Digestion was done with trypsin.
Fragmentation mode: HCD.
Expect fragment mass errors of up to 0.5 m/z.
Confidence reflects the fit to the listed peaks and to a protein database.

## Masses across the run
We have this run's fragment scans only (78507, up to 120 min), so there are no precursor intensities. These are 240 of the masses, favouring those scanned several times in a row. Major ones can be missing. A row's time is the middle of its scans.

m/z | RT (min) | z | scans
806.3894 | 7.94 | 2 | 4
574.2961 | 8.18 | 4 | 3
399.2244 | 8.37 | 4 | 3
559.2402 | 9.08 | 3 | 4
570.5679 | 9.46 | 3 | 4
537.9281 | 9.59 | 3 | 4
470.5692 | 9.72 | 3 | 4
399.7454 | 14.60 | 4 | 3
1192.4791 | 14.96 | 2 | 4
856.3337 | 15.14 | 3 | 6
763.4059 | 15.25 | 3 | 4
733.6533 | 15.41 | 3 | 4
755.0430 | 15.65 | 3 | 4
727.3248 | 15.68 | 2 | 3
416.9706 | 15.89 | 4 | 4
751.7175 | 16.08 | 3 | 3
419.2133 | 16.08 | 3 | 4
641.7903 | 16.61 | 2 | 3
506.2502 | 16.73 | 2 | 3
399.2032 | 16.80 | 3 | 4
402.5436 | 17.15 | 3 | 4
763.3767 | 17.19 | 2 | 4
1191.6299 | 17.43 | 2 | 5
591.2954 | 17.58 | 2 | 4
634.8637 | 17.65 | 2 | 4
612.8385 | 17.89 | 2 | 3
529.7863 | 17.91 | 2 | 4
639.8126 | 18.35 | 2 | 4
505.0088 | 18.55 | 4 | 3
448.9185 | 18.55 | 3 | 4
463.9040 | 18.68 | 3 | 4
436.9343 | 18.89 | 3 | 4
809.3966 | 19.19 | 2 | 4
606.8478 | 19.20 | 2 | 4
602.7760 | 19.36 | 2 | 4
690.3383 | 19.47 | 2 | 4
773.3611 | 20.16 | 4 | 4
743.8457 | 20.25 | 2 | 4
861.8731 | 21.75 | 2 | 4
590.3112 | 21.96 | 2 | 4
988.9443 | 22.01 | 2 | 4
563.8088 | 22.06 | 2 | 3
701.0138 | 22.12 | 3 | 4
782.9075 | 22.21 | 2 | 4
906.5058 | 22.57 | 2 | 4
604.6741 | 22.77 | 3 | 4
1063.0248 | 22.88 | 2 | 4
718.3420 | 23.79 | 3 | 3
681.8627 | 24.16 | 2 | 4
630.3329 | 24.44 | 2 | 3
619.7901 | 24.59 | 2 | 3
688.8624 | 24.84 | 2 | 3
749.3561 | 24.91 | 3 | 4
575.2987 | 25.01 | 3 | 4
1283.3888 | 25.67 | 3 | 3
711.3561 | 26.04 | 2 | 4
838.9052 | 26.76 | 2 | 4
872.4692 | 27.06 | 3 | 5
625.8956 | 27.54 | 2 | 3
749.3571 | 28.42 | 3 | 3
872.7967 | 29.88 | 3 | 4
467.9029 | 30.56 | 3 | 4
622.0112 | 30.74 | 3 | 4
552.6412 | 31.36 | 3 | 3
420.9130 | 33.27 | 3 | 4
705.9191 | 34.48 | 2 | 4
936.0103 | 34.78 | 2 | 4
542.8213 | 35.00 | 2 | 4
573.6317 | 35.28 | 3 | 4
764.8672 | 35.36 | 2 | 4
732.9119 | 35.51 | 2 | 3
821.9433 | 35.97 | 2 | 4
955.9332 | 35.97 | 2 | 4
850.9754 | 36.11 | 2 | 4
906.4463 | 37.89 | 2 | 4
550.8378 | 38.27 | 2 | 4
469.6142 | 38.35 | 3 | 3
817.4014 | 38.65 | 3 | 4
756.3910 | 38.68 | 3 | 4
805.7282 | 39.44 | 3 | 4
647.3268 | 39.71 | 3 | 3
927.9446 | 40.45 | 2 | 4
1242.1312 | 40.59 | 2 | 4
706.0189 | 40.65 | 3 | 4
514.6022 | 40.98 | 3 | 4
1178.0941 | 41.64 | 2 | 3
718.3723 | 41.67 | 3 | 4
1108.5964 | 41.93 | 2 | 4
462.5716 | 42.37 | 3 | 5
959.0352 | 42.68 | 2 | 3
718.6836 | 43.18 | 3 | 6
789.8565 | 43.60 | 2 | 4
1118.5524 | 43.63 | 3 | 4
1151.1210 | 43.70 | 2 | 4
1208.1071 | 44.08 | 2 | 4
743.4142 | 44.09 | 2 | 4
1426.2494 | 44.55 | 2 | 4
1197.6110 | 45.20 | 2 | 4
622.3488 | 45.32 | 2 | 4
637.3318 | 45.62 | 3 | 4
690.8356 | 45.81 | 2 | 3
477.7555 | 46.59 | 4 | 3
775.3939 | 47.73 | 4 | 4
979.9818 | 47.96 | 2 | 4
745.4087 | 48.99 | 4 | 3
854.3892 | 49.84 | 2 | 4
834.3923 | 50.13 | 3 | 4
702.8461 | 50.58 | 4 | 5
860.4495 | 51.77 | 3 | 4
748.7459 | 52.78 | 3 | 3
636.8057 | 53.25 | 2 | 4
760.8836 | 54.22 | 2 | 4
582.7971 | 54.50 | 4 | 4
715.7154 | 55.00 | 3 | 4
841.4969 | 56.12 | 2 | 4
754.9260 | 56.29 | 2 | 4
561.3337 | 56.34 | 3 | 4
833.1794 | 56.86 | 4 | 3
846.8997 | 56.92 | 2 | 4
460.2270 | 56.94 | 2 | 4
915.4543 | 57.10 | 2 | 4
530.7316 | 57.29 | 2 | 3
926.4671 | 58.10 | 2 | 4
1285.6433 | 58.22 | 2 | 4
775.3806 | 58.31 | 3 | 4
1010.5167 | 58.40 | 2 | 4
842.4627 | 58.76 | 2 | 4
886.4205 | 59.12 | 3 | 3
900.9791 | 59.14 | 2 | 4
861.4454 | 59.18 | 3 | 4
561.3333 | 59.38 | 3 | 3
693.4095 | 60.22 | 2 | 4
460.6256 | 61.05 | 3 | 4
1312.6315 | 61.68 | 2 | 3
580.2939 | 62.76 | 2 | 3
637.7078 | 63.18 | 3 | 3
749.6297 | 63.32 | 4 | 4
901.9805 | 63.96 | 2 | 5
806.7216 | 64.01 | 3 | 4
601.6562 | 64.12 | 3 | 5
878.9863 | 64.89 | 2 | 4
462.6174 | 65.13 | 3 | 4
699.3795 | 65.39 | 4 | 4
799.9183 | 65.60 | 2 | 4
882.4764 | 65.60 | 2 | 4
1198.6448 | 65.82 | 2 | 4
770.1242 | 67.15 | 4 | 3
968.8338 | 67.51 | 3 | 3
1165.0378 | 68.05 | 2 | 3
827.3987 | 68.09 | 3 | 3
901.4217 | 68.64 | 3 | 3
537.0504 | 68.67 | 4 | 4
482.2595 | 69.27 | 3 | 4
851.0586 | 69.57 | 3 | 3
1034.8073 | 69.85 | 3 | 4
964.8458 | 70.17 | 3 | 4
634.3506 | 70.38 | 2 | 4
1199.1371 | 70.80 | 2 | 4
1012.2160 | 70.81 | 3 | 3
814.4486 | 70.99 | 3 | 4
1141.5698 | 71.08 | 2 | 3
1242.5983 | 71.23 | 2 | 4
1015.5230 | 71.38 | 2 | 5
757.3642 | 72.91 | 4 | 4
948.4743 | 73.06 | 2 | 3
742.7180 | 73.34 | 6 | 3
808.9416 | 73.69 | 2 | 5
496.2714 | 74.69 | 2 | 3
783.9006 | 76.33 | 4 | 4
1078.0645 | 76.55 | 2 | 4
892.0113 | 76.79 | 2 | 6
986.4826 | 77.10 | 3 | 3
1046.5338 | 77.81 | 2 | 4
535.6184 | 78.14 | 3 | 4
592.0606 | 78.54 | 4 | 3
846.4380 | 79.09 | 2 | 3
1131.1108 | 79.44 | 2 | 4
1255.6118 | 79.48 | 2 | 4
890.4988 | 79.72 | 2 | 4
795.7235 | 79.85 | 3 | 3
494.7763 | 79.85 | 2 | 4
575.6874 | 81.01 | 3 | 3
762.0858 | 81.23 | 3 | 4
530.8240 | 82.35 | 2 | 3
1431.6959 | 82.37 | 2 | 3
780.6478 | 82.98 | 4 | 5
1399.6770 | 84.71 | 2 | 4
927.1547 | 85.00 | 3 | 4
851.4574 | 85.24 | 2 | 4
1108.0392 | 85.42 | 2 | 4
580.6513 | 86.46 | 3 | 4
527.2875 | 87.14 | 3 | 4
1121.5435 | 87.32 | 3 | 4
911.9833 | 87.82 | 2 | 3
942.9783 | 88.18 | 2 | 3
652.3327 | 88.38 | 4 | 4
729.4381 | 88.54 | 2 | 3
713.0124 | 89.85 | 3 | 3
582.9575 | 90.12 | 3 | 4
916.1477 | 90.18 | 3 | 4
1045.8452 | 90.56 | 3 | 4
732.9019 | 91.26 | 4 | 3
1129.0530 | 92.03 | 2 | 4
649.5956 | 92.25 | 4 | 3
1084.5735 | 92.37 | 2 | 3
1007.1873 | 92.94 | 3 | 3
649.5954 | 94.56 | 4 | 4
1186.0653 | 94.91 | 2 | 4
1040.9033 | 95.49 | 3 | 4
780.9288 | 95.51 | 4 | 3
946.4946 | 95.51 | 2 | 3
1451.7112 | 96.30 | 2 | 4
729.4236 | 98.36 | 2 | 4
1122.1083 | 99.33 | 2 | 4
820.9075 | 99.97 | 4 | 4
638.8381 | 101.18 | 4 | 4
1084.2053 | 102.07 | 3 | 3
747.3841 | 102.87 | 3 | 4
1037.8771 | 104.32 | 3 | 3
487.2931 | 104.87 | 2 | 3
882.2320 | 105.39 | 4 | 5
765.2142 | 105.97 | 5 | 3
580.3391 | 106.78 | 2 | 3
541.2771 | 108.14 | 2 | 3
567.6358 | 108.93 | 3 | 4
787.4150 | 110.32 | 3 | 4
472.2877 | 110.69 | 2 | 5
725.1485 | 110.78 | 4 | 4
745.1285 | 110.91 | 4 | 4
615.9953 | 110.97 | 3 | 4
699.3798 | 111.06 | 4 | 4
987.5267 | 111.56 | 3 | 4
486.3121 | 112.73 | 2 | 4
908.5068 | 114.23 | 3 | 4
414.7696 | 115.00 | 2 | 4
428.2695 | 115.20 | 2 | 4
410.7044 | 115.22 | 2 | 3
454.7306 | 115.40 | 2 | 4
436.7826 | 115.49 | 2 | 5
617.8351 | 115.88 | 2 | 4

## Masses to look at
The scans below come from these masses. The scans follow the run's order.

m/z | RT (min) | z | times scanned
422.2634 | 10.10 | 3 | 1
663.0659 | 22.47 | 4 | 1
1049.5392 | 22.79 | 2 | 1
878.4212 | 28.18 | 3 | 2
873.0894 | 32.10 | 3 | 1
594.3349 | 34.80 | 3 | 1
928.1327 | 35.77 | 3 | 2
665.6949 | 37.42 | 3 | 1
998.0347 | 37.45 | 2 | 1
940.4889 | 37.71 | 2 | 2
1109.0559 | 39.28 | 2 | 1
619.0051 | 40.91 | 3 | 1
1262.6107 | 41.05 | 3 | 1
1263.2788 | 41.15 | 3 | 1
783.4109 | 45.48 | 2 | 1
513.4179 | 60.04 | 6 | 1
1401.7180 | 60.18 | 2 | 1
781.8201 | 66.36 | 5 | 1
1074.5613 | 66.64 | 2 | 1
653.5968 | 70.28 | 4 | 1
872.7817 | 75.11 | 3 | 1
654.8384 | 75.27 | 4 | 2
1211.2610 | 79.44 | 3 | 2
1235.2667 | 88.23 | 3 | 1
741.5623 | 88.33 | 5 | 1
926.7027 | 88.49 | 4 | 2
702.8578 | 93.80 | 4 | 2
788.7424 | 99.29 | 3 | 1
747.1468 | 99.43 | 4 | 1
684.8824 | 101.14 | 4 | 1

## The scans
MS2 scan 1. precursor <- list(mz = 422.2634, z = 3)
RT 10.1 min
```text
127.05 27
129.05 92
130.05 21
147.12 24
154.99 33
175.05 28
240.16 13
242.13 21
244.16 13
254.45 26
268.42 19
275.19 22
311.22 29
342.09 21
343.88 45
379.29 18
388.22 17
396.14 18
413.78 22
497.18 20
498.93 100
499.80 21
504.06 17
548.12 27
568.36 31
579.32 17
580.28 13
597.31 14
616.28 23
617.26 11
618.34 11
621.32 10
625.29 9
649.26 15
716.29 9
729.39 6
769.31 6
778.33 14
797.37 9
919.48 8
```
What each peak is:
147.12  y1 +K
275.19  y2 +K
388.22  y3 +L
616.28  y5 +EV
729.39  y6 +L
413.78  y7 2+ +P
597.31  y10 2+ +NRP
342.09  b3 +ANR
649.26  b6 +PPL
778.33  b7 +E
129.05  y1-H2O
244.16  y4 2+ or y6 3+
617.26  y5 isotope
Ranked matches:
1. ANRPPLEVLKK - 99%

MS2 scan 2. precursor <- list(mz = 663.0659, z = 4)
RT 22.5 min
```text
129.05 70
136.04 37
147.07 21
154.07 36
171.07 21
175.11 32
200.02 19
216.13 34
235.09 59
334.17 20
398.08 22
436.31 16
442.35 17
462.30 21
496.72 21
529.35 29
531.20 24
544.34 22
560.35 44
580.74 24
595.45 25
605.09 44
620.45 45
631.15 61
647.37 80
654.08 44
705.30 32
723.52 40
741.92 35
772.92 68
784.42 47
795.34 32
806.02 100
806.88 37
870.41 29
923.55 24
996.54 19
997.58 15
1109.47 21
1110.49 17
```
What each peak is:
175.11  y1 +R
529.35  y5
723.52  y7 +GH
398.08  y8 2+ +A
923.55  y9 +E
462.30  y9 2+
741.92  y14 2+
870.41  y16 2+ +KE
580.74  y16 3+
772.92  y21 3+
806.02  y22 3+ +V
235.09  b2 +SM(ox)
334.17  b3 +V
795.34  b14 2+
647.37  y18 3+ or y12 2+
136.04  Y immonium
Ranked matches:
1. SM(ox)VM(ox)TEAQKESTAYHEAGHAIIGR - 99%

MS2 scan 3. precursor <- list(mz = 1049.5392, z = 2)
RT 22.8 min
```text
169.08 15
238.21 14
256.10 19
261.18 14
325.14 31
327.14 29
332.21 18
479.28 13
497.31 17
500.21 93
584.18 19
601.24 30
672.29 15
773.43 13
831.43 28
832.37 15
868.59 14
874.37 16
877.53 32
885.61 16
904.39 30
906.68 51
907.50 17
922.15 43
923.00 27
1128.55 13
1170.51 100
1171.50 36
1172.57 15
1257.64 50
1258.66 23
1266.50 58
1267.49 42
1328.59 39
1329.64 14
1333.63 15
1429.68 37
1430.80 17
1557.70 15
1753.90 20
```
What each peak is:
261.18  y3 +GGK
332.21  y4 +A
500.21  y6 +PA
601.24  y7 +T
672.29  y8 +A
773.43  y9 +T
874.37  y10 +T
1170.51  y13 +PAQ
1257.64  y14 +S
1328.59  y15 +A
1429.68  y16 +T
1557.70  y17 +Q
1753.90  y19 +PV
877.53  y19 2+
584.18  y7-NH3
868.59  y19-H2O 2+
256.10  b3-H2O
327.14  b4-H2O
1171.50  y13 isotope
1258.66  y14 isotope
1329.64  y15 isotope
1430.80  y16 isotope
Ranked matches:
1. ATTAPVQTASPAQTTATPAAGGK - 99%

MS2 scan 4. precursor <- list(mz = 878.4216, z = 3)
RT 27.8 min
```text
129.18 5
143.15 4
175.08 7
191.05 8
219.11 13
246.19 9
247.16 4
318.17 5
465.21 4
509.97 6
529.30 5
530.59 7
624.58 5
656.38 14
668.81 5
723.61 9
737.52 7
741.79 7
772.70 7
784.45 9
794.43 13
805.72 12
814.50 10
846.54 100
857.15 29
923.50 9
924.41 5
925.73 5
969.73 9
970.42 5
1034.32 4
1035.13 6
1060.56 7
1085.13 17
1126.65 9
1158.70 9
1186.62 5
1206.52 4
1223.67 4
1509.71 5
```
Relative to scan 2, this peptide measures about 15.99 Da lighter. Recurring here: that scan's y1, y5, y9, y14 2+, y21 3+ and y22 3+. Shifted by that mass: that scan's b2 to 219.11, b3 to 318.17.
What each peak is:
175.08  y1 +R
529.30  y5
794.43  y8 +AGH
923.50  y9 +E
1060.56  y10 +H
1223.67  y11 +Y
741.79  y14 2+ +STA
969.73  y18 2+
1085.13  y20 2+ +TE
1158.70  y21 2+ +M(ox)
772.70  y21 3+
805.72  y22 3+ +V
219.11  b2 +SM
318.17  b3 +V
465.21  b4 +M(ox)
1206.52  y11-NH3
846.54  b15-H2O 2+
814.50  b23-H2O 3+
191.05  a2
723.61  y7 or y20 3+
924.41  y9 isotope
Ranked matches:
1. SMVM(ox)TEAQKESTAYHEAGHAIIGR - 99%

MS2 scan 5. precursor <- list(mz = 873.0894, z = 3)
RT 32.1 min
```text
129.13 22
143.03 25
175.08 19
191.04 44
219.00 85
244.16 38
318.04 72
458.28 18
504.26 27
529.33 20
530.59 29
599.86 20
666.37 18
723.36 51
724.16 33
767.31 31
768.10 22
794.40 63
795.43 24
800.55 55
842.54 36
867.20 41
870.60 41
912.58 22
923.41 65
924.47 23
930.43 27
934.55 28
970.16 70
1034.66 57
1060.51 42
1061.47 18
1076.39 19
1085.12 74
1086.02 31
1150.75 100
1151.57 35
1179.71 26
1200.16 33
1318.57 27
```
Relative to scan 4, the neutral mass is about 16.00 Da lighter. Recurring here: that scan's b3, y1, y5, y8, y9, y10, y18 2+ and y20 2+. Shifted by that mass, divided by the ion's charge: that scan's y21 2+ to 1150.75, y21 3+ to 767.31, y22 3+ to 800.55.
What each peak is:
175.08  y1 +R
458.28  y4 +IIG
529.33  y5 +A
666.37  y6 +H
723.36  y7 +G
794.40  y8 +A
923.41  y9 +E
1060.51  y10 +H
530.59  y10 2+
870.60  y16 2+
934.55  y17 2+ +Q
970.16  y18 2+ +A
1034.66  y19 2+ +E
1085.12  y20 2+ +T
1150.75  y21 2+ +M
767.31  y21 3+
1200.16  y22 2+ +V
800.55  y22 3+
219.00  b2 +SM
318.04  b3 +V
912.58  b16 2+
191.04  a2
1076.39  y20-NH3 2+ or y20-H2O 2+
867.20  parent-H2O 3+
795.43  y8 isotope
924.47  y9 isotope
1061.47  y10 isotope
Ranked matches:
1. SMVMTEAQKESTAYHEAGHAIIGR - 99%

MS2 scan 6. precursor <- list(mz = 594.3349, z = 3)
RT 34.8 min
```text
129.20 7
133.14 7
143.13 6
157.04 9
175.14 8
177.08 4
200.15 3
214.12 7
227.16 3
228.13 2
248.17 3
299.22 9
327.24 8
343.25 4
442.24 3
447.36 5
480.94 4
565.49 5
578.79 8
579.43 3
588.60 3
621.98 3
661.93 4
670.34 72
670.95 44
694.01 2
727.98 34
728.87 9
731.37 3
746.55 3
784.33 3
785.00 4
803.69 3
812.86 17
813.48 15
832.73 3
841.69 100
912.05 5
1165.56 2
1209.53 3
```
What each peak is:
175.14  y1 +R
565.49  y9 2+
621.98  y10 2+ +L
670.34  y11 2+ +P
447.36  y11 3+
727.98  y12 2+ +D
784.33  y13 2+ +I
812.86  y14 2+ +G
841.69  y15 2+ +G
157.04  b2 +VG
214.12  b3 +G
327.24  b4 +I
442.24  b5 +D
129.20  a2
299.22  a4
588.60  parent-H2O 3+
Ranked matches:
1. VGGIDPLIGREKELER - 99%

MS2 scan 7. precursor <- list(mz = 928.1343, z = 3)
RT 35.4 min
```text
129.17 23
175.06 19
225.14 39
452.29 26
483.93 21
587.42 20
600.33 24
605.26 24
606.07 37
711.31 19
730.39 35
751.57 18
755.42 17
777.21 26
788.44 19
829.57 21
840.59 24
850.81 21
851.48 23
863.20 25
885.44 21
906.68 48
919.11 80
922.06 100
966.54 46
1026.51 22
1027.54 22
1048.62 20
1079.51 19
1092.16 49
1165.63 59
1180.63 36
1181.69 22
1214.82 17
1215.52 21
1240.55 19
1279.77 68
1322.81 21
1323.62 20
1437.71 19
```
What each peak is:
730.39  y6
829.57  y7 +V
966.54  y8 +H
483.93  y8 2+
1079.51  y9 +I
1180.63  y10 +T
1279.77  y11 +V
1437.71  y13 +SA
840.59  y15 2+ +NQ
1048.62  y19 2+
1092.16  y20 2+ +S
1165.63  y21 2+ +F
1215.52  y22 2+ +V
1322.81  y24 2+ +SQ
225.14  b2 +HS
452.29  b4 +QV
1026.51  b19 2+
1240.55  b23 2+
129.17  y1-H2O
600.33  y5-NH3
922.06  parent-H2O 3+
1181.69  y10 isotope
Ranked matches:
1. HSQVFSTAEDNQSAVTIHVLQGERK at M+1 - 90%

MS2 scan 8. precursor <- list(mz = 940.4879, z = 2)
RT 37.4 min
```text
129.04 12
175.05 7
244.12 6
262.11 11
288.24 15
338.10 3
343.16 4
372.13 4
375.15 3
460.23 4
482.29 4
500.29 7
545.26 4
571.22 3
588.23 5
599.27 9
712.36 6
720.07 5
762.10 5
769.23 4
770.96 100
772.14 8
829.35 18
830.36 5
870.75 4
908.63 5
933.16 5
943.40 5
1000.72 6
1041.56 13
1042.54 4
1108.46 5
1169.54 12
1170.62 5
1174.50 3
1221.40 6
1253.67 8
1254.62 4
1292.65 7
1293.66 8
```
What each peak is:
343.16  y3 +PVK
1108.46  y10
1221.40  y11 +L
1292.65  y12 +A
262.11  b2 +NM(ox)
375.15  b3 +I
588.23  b5 +NV
129.04  y1-H2O
244.12  b2-H2O
571.22  b5-NH3
1041.56  b10-NH3
1042.54  b10-NH3 isotope
Ranked matches:
1. NM(ox)INVALNN(deam)GTLQHPVK - 60%
2. NM(ox)INVALN(deam)NGTLQHPVK - 20%
3. NM(ox)INVALNNGTLQ(deam)HPVK - 10%
Same sequence; the site is what is uncertain.

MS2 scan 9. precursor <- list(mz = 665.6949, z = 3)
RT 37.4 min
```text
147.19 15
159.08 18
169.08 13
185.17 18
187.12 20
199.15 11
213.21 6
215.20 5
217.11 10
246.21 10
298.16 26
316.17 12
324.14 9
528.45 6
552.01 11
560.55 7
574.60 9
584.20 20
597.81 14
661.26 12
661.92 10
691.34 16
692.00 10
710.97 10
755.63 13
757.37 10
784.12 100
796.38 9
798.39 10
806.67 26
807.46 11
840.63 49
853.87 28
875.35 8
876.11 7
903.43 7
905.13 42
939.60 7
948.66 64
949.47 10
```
What each peak is:
147.19  y1 +K
246.21  y2 +V
691.34  y12 2+
755.63  y13 2+ +Q
784.12  y14 2+ +G
840.63  y15 2+ +L
905.13  y16 2+ +E
948.66  y17 2+ +S
187.12  b2 +VS
316.17  b3 +E
215.20  b4 2+ +L
875.35  b16 2+
584.20  b16 3+
939.60  y17-H2O 2+
169.08  b2-H2O
298.16  b3-H2O
159.08  a2
Ranked matches:
1. VSELGQGAHVEREIMLVK - 90%

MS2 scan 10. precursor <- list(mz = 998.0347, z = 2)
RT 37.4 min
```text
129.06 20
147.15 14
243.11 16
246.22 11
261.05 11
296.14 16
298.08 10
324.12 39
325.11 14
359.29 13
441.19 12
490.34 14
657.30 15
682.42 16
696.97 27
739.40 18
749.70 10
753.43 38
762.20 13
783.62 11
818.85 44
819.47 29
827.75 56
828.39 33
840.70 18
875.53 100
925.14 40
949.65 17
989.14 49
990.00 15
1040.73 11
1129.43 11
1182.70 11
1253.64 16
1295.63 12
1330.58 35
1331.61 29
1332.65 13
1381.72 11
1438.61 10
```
Same neutral mass as scan 9, in a different charge state and at about the same time. The peaks in common include scan 9's b16 2+, y1, y2 and y15 2+.
What each peak is:
147.15  y1 +K
246.22  y2 +V
359.29  y3 +L
490.34  y4 +M
1253.64  y10
1381.72  y12 +GA
840.70  y15 2+ +LGQ
696.97  b13 2+
753.43  b14 2+ +I
818.85  b15 2+ +M
875.53  b16 2+ +L
925.14  b17 2+ +V
129.06  y1-H2O
682.42  y12-H2O 2+
298.08  b3-H2O
989.14  parent-H2O 2+
Ranked matches:
1. VSELGQGAHVEREIMLVK - 99%

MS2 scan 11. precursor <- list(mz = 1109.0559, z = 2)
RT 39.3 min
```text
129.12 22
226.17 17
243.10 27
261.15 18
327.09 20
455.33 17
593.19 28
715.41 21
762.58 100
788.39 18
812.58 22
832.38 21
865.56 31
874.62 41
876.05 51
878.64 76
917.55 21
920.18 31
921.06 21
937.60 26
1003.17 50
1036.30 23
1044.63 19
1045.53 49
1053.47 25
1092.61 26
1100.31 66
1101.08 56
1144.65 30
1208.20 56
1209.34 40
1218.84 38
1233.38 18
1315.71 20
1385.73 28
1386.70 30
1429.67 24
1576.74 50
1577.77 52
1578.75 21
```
What each peak is:
261.15  y3 +GGK
788.39  y7
1045.53  y9 +TR
1144.65  y10 +V
1385.73  y13 +AGI
1003.17  y18 2+
327.09  b3 +VLN
455.33  b4 +Q
832.38  b7 +FDD
1429.67  b13
715.41  b13 2+
1036.30  b19 2+
129.12  y1-H2O
243.10  y3-H2O
1100.31  parent-H2O 2+
1386.70  y13 isotope
Ranked matches:
1. VLNQFDDAGIVTRHNFEGGK - 90%

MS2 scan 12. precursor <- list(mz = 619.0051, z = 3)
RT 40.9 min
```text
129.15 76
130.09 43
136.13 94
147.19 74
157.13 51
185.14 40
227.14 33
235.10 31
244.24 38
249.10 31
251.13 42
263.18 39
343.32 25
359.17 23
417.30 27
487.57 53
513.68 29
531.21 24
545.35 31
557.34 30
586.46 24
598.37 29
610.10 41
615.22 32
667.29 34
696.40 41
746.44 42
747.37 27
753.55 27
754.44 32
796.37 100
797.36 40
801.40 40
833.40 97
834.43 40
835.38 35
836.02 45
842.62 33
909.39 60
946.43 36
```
What each peak is:
147.19  y1 +K
746.44  y6
833.40  y7 +S
417.30  y7 2+
946.43  y8 +I
753.55  y13 2+
251.13  b2 +HL
667.29  b6
796.37  b7 +E
909.39  b8 +L
797.36  b7 isotope
834.43  y7 isotope
Ranked matches:
1. HLVTSEELISEGKWVK - 99%

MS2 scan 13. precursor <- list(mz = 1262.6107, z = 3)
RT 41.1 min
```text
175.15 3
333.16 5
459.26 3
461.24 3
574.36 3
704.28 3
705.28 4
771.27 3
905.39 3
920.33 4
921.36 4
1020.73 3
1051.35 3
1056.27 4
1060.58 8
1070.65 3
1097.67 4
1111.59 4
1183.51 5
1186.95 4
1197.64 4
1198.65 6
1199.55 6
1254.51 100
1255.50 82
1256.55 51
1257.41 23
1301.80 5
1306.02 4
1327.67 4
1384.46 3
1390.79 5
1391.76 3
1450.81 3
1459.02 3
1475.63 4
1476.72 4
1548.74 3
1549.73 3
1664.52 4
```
What each peak is:
333.16  y2 +WK
461.24  y3 +Q
574.36  y4 +I
905.39  y7 +MSI
1450.81  y13
1301.80  y23 2+
1459.02  y26 2+ +TNV
459.26  b4
1183.51  b11
1111.59  b20 2+
Ranked matches:
1. YSAHSSHVTNVSFTHNDSHLISTGGKDMSIIQWK at M+1 - 90%

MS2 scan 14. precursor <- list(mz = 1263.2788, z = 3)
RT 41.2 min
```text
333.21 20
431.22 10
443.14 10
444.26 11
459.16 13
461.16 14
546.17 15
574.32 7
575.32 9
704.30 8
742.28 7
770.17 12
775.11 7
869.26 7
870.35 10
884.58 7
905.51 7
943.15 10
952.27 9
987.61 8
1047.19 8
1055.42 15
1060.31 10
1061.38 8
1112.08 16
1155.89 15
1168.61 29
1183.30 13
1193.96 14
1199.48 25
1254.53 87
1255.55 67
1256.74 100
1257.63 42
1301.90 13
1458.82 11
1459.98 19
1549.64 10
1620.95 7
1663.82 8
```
What each peak is:
333.21  y2 +WK
461.16  y3 +Q
574.32  y4 +I
905.51  y7 +MSI
1301.90  y23 2+
1458.82  y26 2+ +TNV
1663.82  y30 2+
459.16  b4
546.17  b5 +S
770.17  b7 +SH
869.26  b8 +V
1183.30  b11 +TNV
943.15  b17 2+
1055.42  b19 2+ +SH
1549.64  b29 2+
443.14  y3-H2O
444.26  y3-NH3
952.27  b9-H2O
431.22  a4
742.28  a7
Ranked matches:
1. YSAHSSHVTNVSFTHNDSHLISTGGKDMSIIQWK at M+3 - 55%
2. YSAHSSHVTNVSFTHN(deam)DSHLISTGGKDMSIIQWK at M+2 - 25%
3. YSAHSSHVTN(deam)VSFTHNDSHLISTGGKDMSIIQWK at M+2 - 5%
The 1 Da shift has two readings: isotope or deamidation.

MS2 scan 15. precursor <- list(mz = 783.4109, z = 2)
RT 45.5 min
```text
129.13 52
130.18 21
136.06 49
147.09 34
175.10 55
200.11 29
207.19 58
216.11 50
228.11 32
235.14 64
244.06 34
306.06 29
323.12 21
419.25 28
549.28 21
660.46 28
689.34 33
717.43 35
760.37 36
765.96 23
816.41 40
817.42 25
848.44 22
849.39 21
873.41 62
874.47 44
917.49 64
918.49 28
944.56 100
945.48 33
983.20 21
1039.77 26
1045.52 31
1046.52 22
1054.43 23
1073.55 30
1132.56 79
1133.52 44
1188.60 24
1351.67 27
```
What each peak is:
175.10  y1 +R
419.25  y3 +LM
660.46  y5 +QI
816.41  y7 +GV
917.49  y8 +T
1045.52  y9 +Q
1132.56  y10 +S
235.14  b2 +AY
207.19  a2
306.06  b3 or y2
136.06  Y immonium
817.42  y7 isotope
918.49  y8 isotope
1046.52  y9 isotope
1133.52  y10 isotope
Ranked matches:
1. AYAQSQTGVQILMR - 98%

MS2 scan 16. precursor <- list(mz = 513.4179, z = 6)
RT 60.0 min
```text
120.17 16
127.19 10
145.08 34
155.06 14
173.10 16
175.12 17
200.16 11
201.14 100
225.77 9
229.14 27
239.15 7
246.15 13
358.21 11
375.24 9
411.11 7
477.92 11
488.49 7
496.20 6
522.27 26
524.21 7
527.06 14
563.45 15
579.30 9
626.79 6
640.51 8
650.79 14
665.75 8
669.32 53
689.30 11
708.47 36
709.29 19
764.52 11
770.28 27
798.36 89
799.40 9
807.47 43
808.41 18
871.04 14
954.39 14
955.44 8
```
What each peak is:
175.12  y1 +R
225.77  y3 2+ +FK
579.30  y4 +E
807.47  y6 +VE
954.39  y7 +F
477.92  y7 2+
201.14  b2 +(fo)-AT
650.79  b13 2+
173.10  a2
708.47  y5 or b14 2+
120.17  F immonium
808.41  y6 isotope
955.44  y7 isotope
Ranked matches:
1. (fo)-ATAGDTHLGGEDFDNRLVSHFVEEFKR - 25%
2. ATAGDTHLGGEDFDNRLVS(fo)HFVEEFKR - 5%
3. ATAGDT(fo)HLGGEDFDNRLVSHFVEEFKR - 5%
Same sequence; the site is what is uncertain.

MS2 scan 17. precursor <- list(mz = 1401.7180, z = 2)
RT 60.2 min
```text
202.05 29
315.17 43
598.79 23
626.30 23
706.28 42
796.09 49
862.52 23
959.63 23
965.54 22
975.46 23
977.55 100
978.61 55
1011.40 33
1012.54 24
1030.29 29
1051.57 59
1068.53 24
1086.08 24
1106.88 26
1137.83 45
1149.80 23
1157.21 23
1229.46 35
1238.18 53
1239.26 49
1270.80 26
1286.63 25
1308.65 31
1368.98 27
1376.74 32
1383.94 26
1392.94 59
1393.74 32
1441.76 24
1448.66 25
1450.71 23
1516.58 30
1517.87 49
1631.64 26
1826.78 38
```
What each peak is:
706.28  y6
977.55  y9 +PSS
1376.74  y12 +QRD
1030.29  y18 2+
1137.83  y20 2+ +NT
202.05  b2 +SN
315.17  b3 +L
862.52  y8-H2O
626.30  b6-NH3
1068.53  b10-NH3
1392.94  parent-H2O 2+
978.61  y9 isotope
Ranked matches:
1. SNLVDNTNQVEVLQRDPSSPLYSVK - 90%

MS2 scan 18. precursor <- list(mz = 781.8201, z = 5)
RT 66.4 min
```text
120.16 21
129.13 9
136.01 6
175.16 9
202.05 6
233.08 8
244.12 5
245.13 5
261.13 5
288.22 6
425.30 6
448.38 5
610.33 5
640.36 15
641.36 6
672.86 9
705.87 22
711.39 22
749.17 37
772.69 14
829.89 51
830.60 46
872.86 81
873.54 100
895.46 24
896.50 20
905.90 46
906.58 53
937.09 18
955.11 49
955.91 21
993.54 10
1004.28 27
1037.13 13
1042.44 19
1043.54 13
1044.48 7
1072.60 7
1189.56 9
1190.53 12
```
What each peak is:
175.16  y1 +R
288.22  y2 +I
425.30  y3 +H
640.36  y5 +SQ
711.39  y6 +A
895.46  y8 +IA
448.38  y8 2+
1042.44  y9 +F
1189.56  y10 +F
672.86  b18 3+
705.87  b19 3+ +V
749.17  b20 3+ +E
772.69  b21 3+ +A
872.86  b24 3+ +GDE
905.90  b25 3+ +V
955.11  b26 3+ +F
829.89  b23 3+ or b14 2+
120.16  F immonium
1043.54  y9 isotope
Ranked matches:
1. VAAIFRHDRPIRPQGSTIVEAGDEVFFIAASQHIR at M+1 - 80%
2. VAAIFRHDRPIRPQ(deam)GSTIVEAGDEVFFIAASQHIR - 5%
The 1 Da shift has two readings: isotope or deamidation.

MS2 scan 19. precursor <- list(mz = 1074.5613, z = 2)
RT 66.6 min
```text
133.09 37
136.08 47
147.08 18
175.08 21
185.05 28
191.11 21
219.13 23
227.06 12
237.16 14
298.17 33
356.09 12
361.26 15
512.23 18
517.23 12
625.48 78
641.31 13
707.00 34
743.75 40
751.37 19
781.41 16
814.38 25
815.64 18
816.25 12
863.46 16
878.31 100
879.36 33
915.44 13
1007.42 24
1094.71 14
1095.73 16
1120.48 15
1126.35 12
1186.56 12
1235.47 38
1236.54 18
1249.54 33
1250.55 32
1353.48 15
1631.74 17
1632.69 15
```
What each peak is:
175.08  y1 +R
361.26  y3 +SV
781.41  y7
878.31  y8 +P
1007.42  y9 +E
1120.48  y10 +L
1235.47  y11 +D
1631.74  y15
816.25  y15 2+
879.36  y8 isotope
1236.54  y11 isotope
1632.69  y15 isotope
Ranked matches:
1. YVPRAILVDLEPGTM(ox)DSVR at M+1 - 85%

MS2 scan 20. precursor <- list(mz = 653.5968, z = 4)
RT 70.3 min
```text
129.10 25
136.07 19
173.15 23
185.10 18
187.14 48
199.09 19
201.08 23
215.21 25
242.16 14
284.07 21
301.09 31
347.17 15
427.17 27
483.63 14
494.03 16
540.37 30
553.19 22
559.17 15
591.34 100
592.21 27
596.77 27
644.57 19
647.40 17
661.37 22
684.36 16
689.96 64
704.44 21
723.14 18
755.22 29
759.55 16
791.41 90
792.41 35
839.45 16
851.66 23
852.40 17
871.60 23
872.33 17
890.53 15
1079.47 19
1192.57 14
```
What each peak is:
347.17  y3 +SLK
591.34  y5 +PF
704.44  y6 +L
791.41  y7 +S
890.53  y8 +V
301.09  b2 +YH
427.17  b7 2+
483.63  b8 2+ +L
1079.47  b9 +L
540.37  b9 2+
1192.57  b10 +I
596.77  b10 2+
689.96  b12 2+ +EG
129.10  y1-H2O
242.16  y2-H2O
661.37  b11 2+ or y19 3+
852.40  b16-NH3 2+ or b16-H2O 2+
136.07  Y immonium
592.21  y5 isotope
792.41  y7 isotope
Ranked matches:
1. YHAEQSHLLIEGPSGTVSLPFSLK at M+1 - 99%

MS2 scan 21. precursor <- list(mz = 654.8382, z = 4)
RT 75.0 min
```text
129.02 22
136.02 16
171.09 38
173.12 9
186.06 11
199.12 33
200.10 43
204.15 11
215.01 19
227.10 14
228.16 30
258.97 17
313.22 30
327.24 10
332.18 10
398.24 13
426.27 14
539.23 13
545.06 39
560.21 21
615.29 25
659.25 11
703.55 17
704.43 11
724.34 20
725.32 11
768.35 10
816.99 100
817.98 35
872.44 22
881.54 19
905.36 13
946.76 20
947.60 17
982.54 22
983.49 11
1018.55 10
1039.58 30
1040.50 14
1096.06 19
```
What each peak is:
204.15  y2 +GK
332.18  y3 +K
703.55  y6 +EEL
905.36  y8 +SD
1018.55  y9 +L
768.35  y13 2+
816.99  y14 2+ +P
545.06  y14 3+
881.54  y15 2+ +E
946.76  y16 2+ +M
982.54  y17 2+ +A
1039.58  y18 2+ +N
1096.06  y19 2+ +I
199.12  b2 +VV
313.22  b3 +N
426.27  b4 +I
539.23  b5 +I
724.34  b7 +NA
129.02  y1-H2O
186.06  y2-H2O
872.44  y15-H2O 2+
171.09  a2
398.24  a4
725.32  b7 isotope
Ranked matches:
1. VVNIINAMEPEMEKLSDEELKGK - 99%

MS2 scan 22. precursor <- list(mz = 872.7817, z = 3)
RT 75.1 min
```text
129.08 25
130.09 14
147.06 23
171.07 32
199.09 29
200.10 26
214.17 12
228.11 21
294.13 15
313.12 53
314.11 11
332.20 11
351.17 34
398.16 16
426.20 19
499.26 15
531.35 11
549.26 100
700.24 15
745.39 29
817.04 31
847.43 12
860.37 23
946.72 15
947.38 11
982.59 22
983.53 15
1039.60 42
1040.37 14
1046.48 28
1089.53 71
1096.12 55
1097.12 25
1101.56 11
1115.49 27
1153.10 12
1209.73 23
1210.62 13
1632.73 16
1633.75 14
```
Same neutral mass as scan 21, at another charge and at about the same time. Recurring here: scan 21's b3, b4, y3, y14 2+, y16 2+, y17 2+, y18 2+ and y19 2+.
What each peak is:
147.06  y1 +K
332.20  y3 +KG
1632.73  y14
817.04  y14 2+
946.72  y16 2+ +ME
982.59  y17 2+ +A
1039.60  y18 2+ +N
1096.12  y19 2+ +I
1209.73  y21 2+ +NI
199.09  b2 +VV
313.12  b3 +N
426.20  b4 +I
129.08  y1-H2O
847.43  b15-H2O 2+
171.07  a2
398.16  a4
1633.75  y14 isotope
Ranked matches:
1. VVNIINAMEPEMEKLSDEELKGK - 90%

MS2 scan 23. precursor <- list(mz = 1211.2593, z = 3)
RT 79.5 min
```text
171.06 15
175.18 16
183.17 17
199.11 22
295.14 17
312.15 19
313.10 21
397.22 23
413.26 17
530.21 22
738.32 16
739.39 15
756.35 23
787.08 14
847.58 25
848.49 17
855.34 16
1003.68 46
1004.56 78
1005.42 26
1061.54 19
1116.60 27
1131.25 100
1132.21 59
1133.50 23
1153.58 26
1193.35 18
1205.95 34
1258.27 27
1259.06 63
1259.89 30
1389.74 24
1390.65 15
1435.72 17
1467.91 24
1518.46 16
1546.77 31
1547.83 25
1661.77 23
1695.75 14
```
What each peak is:
175.18  y1 +R
530.21  y4 +NLQ
1133.50  y10
847.58  y14 2+
1003.68  y17 2+ +PSQ
1258.27  y22 2+
199.11  b2 +TP
312.15  b3 +I
413.26  b4 +T
756.35  b8
855.34  b9 +V
1116.60  b11 +NF
295.14  b3-NH3
738.32  b8-H2O
171.06  a2
Ranked matches:
1. TPITQGTGVNFPIGEIPSQPYYHDMNSGVNLQR at M+1 - 75%
2. TPITQGTGVNFPIGEIPSQ(deam)PYYHDMNSGVNLQR - 10%

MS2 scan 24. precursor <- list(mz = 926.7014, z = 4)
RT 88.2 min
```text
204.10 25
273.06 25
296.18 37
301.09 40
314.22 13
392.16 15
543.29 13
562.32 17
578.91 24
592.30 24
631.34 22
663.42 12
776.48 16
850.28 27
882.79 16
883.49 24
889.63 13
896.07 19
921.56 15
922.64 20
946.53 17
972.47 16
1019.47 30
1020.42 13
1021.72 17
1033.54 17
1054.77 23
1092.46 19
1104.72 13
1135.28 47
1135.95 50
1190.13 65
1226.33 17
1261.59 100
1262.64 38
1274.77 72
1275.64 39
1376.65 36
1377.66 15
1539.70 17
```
What each peak is:
204.10  y2 +GK
562.32  y6
882.79  y17 2+
1104.72  y21 2+
1226.33  y23 2+ +DQ
1274.77  y24 2+ +P
850.28  y24 3+
896.07  y25 3+ +H
972.47  y27 3+ +MV
1021.72  y28 3+ +F
1054.77  y29 3+ +V
1092.46  y30 3+ +I
1135.28  y31 3+ +E
301.09  b2 +HY
543.29  b4 +EI
1019.47  b8
578.91  b9 2+ +H
273.06  a2
1020.42  b8 isotope
Ranked matches:
1. HYEIVFMVHPDQSEQVPGMIERYTAAITGAEGK - 90%

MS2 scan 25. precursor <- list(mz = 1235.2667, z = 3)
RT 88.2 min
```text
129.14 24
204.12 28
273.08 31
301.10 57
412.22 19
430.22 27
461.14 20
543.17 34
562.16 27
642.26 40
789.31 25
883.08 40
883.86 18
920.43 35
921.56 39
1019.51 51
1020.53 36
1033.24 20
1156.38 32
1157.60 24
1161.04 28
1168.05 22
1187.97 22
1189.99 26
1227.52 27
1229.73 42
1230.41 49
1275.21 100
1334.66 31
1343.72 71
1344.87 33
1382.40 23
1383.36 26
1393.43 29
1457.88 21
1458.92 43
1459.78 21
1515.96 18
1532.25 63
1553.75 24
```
The same neutral mass as scan 24, at another charge and at about the same time. Recurring here: scan 24's b2, b4, b8, y2, y6 and y17 2+.
What each peak is:
204.12  y2 +GK
461.14  y5 +GAE
562.16  y6 +T
883.08  y17 2+
1457.88  y27 2+
1189.99  y32 3+
301.10  b2 +HY
430.22  b3 +E
543.17  b4 +I
642.26  b5 +V
789.31  b6 +F
920.43  b7 +M
1019.51  b8 +V
129.14  y1-H2O
412.22  b3-H2O
273.08  a2
1161.04  b20-NH3 2+ or b20-H2O 2+
1020.53  b8 isotope
Ranked matches:
1. HYEIVFMVHPDQSEQVPGMIERYTAAITGAEGK - 90%

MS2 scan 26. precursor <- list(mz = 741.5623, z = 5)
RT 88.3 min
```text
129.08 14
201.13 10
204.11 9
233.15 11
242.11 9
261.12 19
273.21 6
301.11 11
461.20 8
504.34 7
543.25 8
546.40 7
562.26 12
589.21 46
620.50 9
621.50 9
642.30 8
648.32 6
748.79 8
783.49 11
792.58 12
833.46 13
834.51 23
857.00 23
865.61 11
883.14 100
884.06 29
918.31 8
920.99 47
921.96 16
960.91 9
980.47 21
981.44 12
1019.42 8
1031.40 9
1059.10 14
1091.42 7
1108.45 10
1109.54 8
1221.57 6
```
Same neutral mass as scan 24, in a different charge state and at about the same time. Recurring here: scan 24's b2, b4, b8, y2, y6 and y17 2+.
What each peak is:
204.11  y2 +GK
461.20  y5 +GAE
562.26  y6 +T
918.31  y10
834.51  y16 2+
883.14  y17 2+ +P
589.21  y17 3+
301.11  b2 +HY
543.25  b4 +EI
642.30  b5 +V
1019.42  b8 +FMV
748.79  b12 2+
792.58  b13 2+ +S
857.00  b14 2+ +E
920.99  b15 2+ +Q
129.08  y1-H2O
273.21  a2
Ranked matches:
1. HYEIVFMVHPDQSEQVPGMIERYTAAITGAEGK - 90%

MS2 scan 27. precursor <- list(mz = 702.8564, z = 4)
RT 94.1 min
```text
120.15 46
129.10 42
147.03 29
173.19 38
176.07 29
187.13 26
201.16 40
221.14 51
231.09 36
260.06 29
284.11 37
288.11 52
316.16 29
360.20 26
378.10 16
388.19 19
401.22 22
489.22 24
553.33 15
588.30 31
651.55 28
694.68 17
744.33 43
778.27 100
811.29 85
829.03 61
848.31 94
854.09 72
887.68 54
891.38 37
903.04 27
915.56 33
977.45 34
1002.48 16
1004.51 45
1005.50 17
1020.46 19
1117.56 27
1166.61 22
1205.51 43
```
What each peak is:
147.03  y1 +K
388.19  y3 +LK
588.30  y5 +LS
360.20  y6 2+ +M
848.31  y7 +E
977.45  y8 +E
489.22  y8 2+
1117.56  y19 2+
187.13  b3 2+ +QED
1166.61  b20 2+
129.10  y1-H2O
120.15  F immonium
Ranked matches:
1. QEDAEEYLGFILNGLHEEMLSLKK at M+2 - 75%
2. QEDAEEYLGFILN(deam)GLHEEMLSLKK at M+1 - 5%
The 1 Da shift has two readings: isotope or deamidation.

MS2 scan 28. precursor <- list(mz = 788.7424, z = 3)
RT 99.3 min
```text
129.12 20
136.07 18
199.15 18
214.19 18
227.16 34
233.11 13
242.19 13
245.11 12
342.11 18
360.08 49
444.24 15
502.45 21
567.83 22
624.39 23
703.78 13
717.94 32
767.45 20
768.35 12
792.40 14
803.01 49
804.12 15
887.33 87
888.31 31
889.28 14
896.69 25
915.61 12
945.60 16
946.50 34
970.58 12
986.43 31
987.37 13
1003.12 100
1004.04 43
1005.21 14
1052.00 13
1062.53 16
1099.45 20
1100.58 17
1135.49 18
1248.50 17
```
What each peak is:
887.33  y7
444.24  y7 2+
986.43  y8 +V
1099.45  y9 +I
1062.53  y18 2+
242.19  b2 +QL
1135.49  b10-NH3
567.83  b10-H2O 2+
624.39  b11-H2O 2+
214.19  a2
888.31  y7 isotope
987.37  y8 isotope
1100.58  y9 isotope
Ranked matches:
1. QLIN(deam)TVHVDMLIVPLRDEEE - 80%

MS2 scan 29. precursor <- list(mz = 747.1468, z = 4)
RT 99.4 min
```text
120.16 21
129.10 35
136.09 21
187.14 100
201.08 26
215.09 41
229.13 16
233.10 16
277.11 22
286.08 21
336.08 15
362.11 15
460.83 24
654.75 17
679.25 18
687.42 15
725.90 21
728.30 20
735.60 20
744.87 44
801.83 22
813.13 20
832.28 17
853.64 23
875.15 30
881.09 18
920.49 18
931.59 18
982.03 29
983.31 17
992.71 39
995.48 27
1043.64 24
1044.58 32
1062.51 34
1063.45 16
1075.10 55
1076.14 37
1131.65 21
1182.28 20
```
What each peak is:
679.25  y5
1062.51  y9
744.87  y13 2+
801.83  y14 2+ +L
875.15  y15 2+ +F
931.59  y16 2+ +L
982.03  y17 2+ +T
1075.10  y19 2+ +GE
1131.65  y20 2+ +L
1182.28  y21 2+ +T
215.09  b2 +TL
362.11  b3 +F
187.14  a2
832.28  y22 3+ or b15-H2O 2+
120.16  F immonium
1063.45  y9 isotope
Ranked matches:
1. TLFEMTLGETLFLNAKLPTGKEFMPR at M+1 - 99%

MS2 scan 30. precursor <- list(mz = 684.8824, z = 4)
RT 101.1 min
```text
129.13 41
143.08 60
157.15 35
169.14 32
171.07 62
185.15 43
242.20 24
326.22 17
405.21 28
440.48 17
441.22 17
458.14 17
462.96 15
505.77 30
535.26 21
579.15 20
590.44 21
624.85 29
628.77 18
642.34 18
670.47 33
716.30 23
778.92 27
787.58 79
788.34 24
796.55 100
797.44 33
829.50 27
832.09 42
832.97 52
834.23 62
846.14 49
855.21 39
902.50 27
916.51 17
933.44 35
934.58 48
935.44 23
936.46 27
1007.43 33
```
What each peak is:
535.26  y5
834.23  y8 +NNA
933.44  y9 +V
185.15  b2 +AL
171.07  b3 2+ +R
716.30  b6 +DFL
829.50  b7 +L
796.55  b14 2+
846.14  b15 2+ +V
902.50  b16 2+ +L
129.13  y1-H2O
916.51  y9-NH3
787.58  b14-H2O 2+
157.15  a2
Ranked matches:
1. ALRDFLLKEYGGLDVLVNNAGIAFK - 90%

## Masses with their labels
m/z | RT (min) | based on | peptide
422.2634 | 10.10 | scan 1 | ANRPPLEVLKK
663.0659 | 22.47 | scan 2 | SM(ox)VM(ox)TEAQKESTAYHEAGHAIIGR
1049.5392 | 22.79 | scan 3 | ATTAPVQTASPAQTTATPAAGGK
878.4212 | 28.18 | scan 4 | SMVM(ox)TEAQKESTAYHEAGHAIIGR
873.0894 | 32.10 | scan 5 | SMVMTEAQKESTAYHEAGHAIIGR
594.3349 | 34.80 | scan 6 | VGGIDPLIGREKELER
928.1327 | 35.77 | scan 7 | HSQVFSTAEDNQSAVTIHVLQGERK at M+1
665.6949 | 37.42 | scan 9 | VSELGQGAHVEREIMLVK
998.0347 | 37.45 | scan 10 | VSELGQGAHVEREIMLVK
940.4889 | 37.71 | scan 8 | NM(ox)INVALNN(deam)GTLQHPVK (site uncertain)
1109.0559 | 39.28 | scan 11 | VLNQFDDAGIVTRHNFEGGK
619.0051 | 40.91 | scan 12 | HLVTSEELISEGKWVK
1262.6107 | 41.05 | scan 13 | YSAHSSHVTNVSFTHNDSHLISTGGKDMSIIQWK at M+1
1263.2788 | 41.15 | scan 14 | YSAHSSHVTNVSFTHNDSHLISTGGKDMSIIQWK at M+3 (uncertain)
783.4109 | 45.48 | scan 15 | AYAQSQTGVQILMR
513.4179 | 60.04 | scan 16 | (fo)-ATAGDTHLGGEDFDNRLVSHFVEEFKR (only a guess)
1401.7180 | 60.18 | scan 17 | SNLVDNTNQVEVLQRDPSSPLYSVK
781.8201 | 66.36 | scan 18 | VAAIFRHDRPIRPQGSTIVEAGDEVFFIAASQHIR at M+1 (uncertain)
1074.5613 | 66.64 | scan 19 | YVPRAILVDLEPGTM(ox)DSVR at M+1
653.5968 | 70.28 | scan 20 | YHAEQSHLLIEGPSGTVSLPFSLK at M+1
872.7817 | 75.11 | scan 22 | VVNIINAMEPEMEKLSDEELKGK
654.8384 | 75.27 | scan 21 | VVNIINAMEPEMEKLSDEELKGK
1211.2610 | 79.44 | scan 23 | TPITQGTGVNFPIGEIPSQPYYHDMNSGVNLQR at M+1 (uncertain)
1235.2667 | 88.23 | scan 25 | HYEIVFMVHPDQSEQVPGMIERYTAAITGAEGK
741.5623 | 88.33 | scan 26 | HYEIVFMVHPDQSEQVPGMIERYTAAITGAEGK
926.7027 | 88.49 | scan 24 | HYEIVFMVHPDQSEQVPGMIERYTAAITGAEGK
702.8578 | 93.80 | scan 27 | QEDAEEYLGFILNGLHEEMLSLKK at M+2 (uncertain)
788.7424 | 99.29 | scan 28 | QLIN(deam)TVHVDMLIVPLRDEEE (uncertain)
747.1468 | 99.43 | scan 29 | TLFEMTLGETLFLNAKLPTGKEFMPR at M+1
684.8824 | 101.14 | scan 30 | ALRDFLLKEYGGLDVLVNNAGIAFK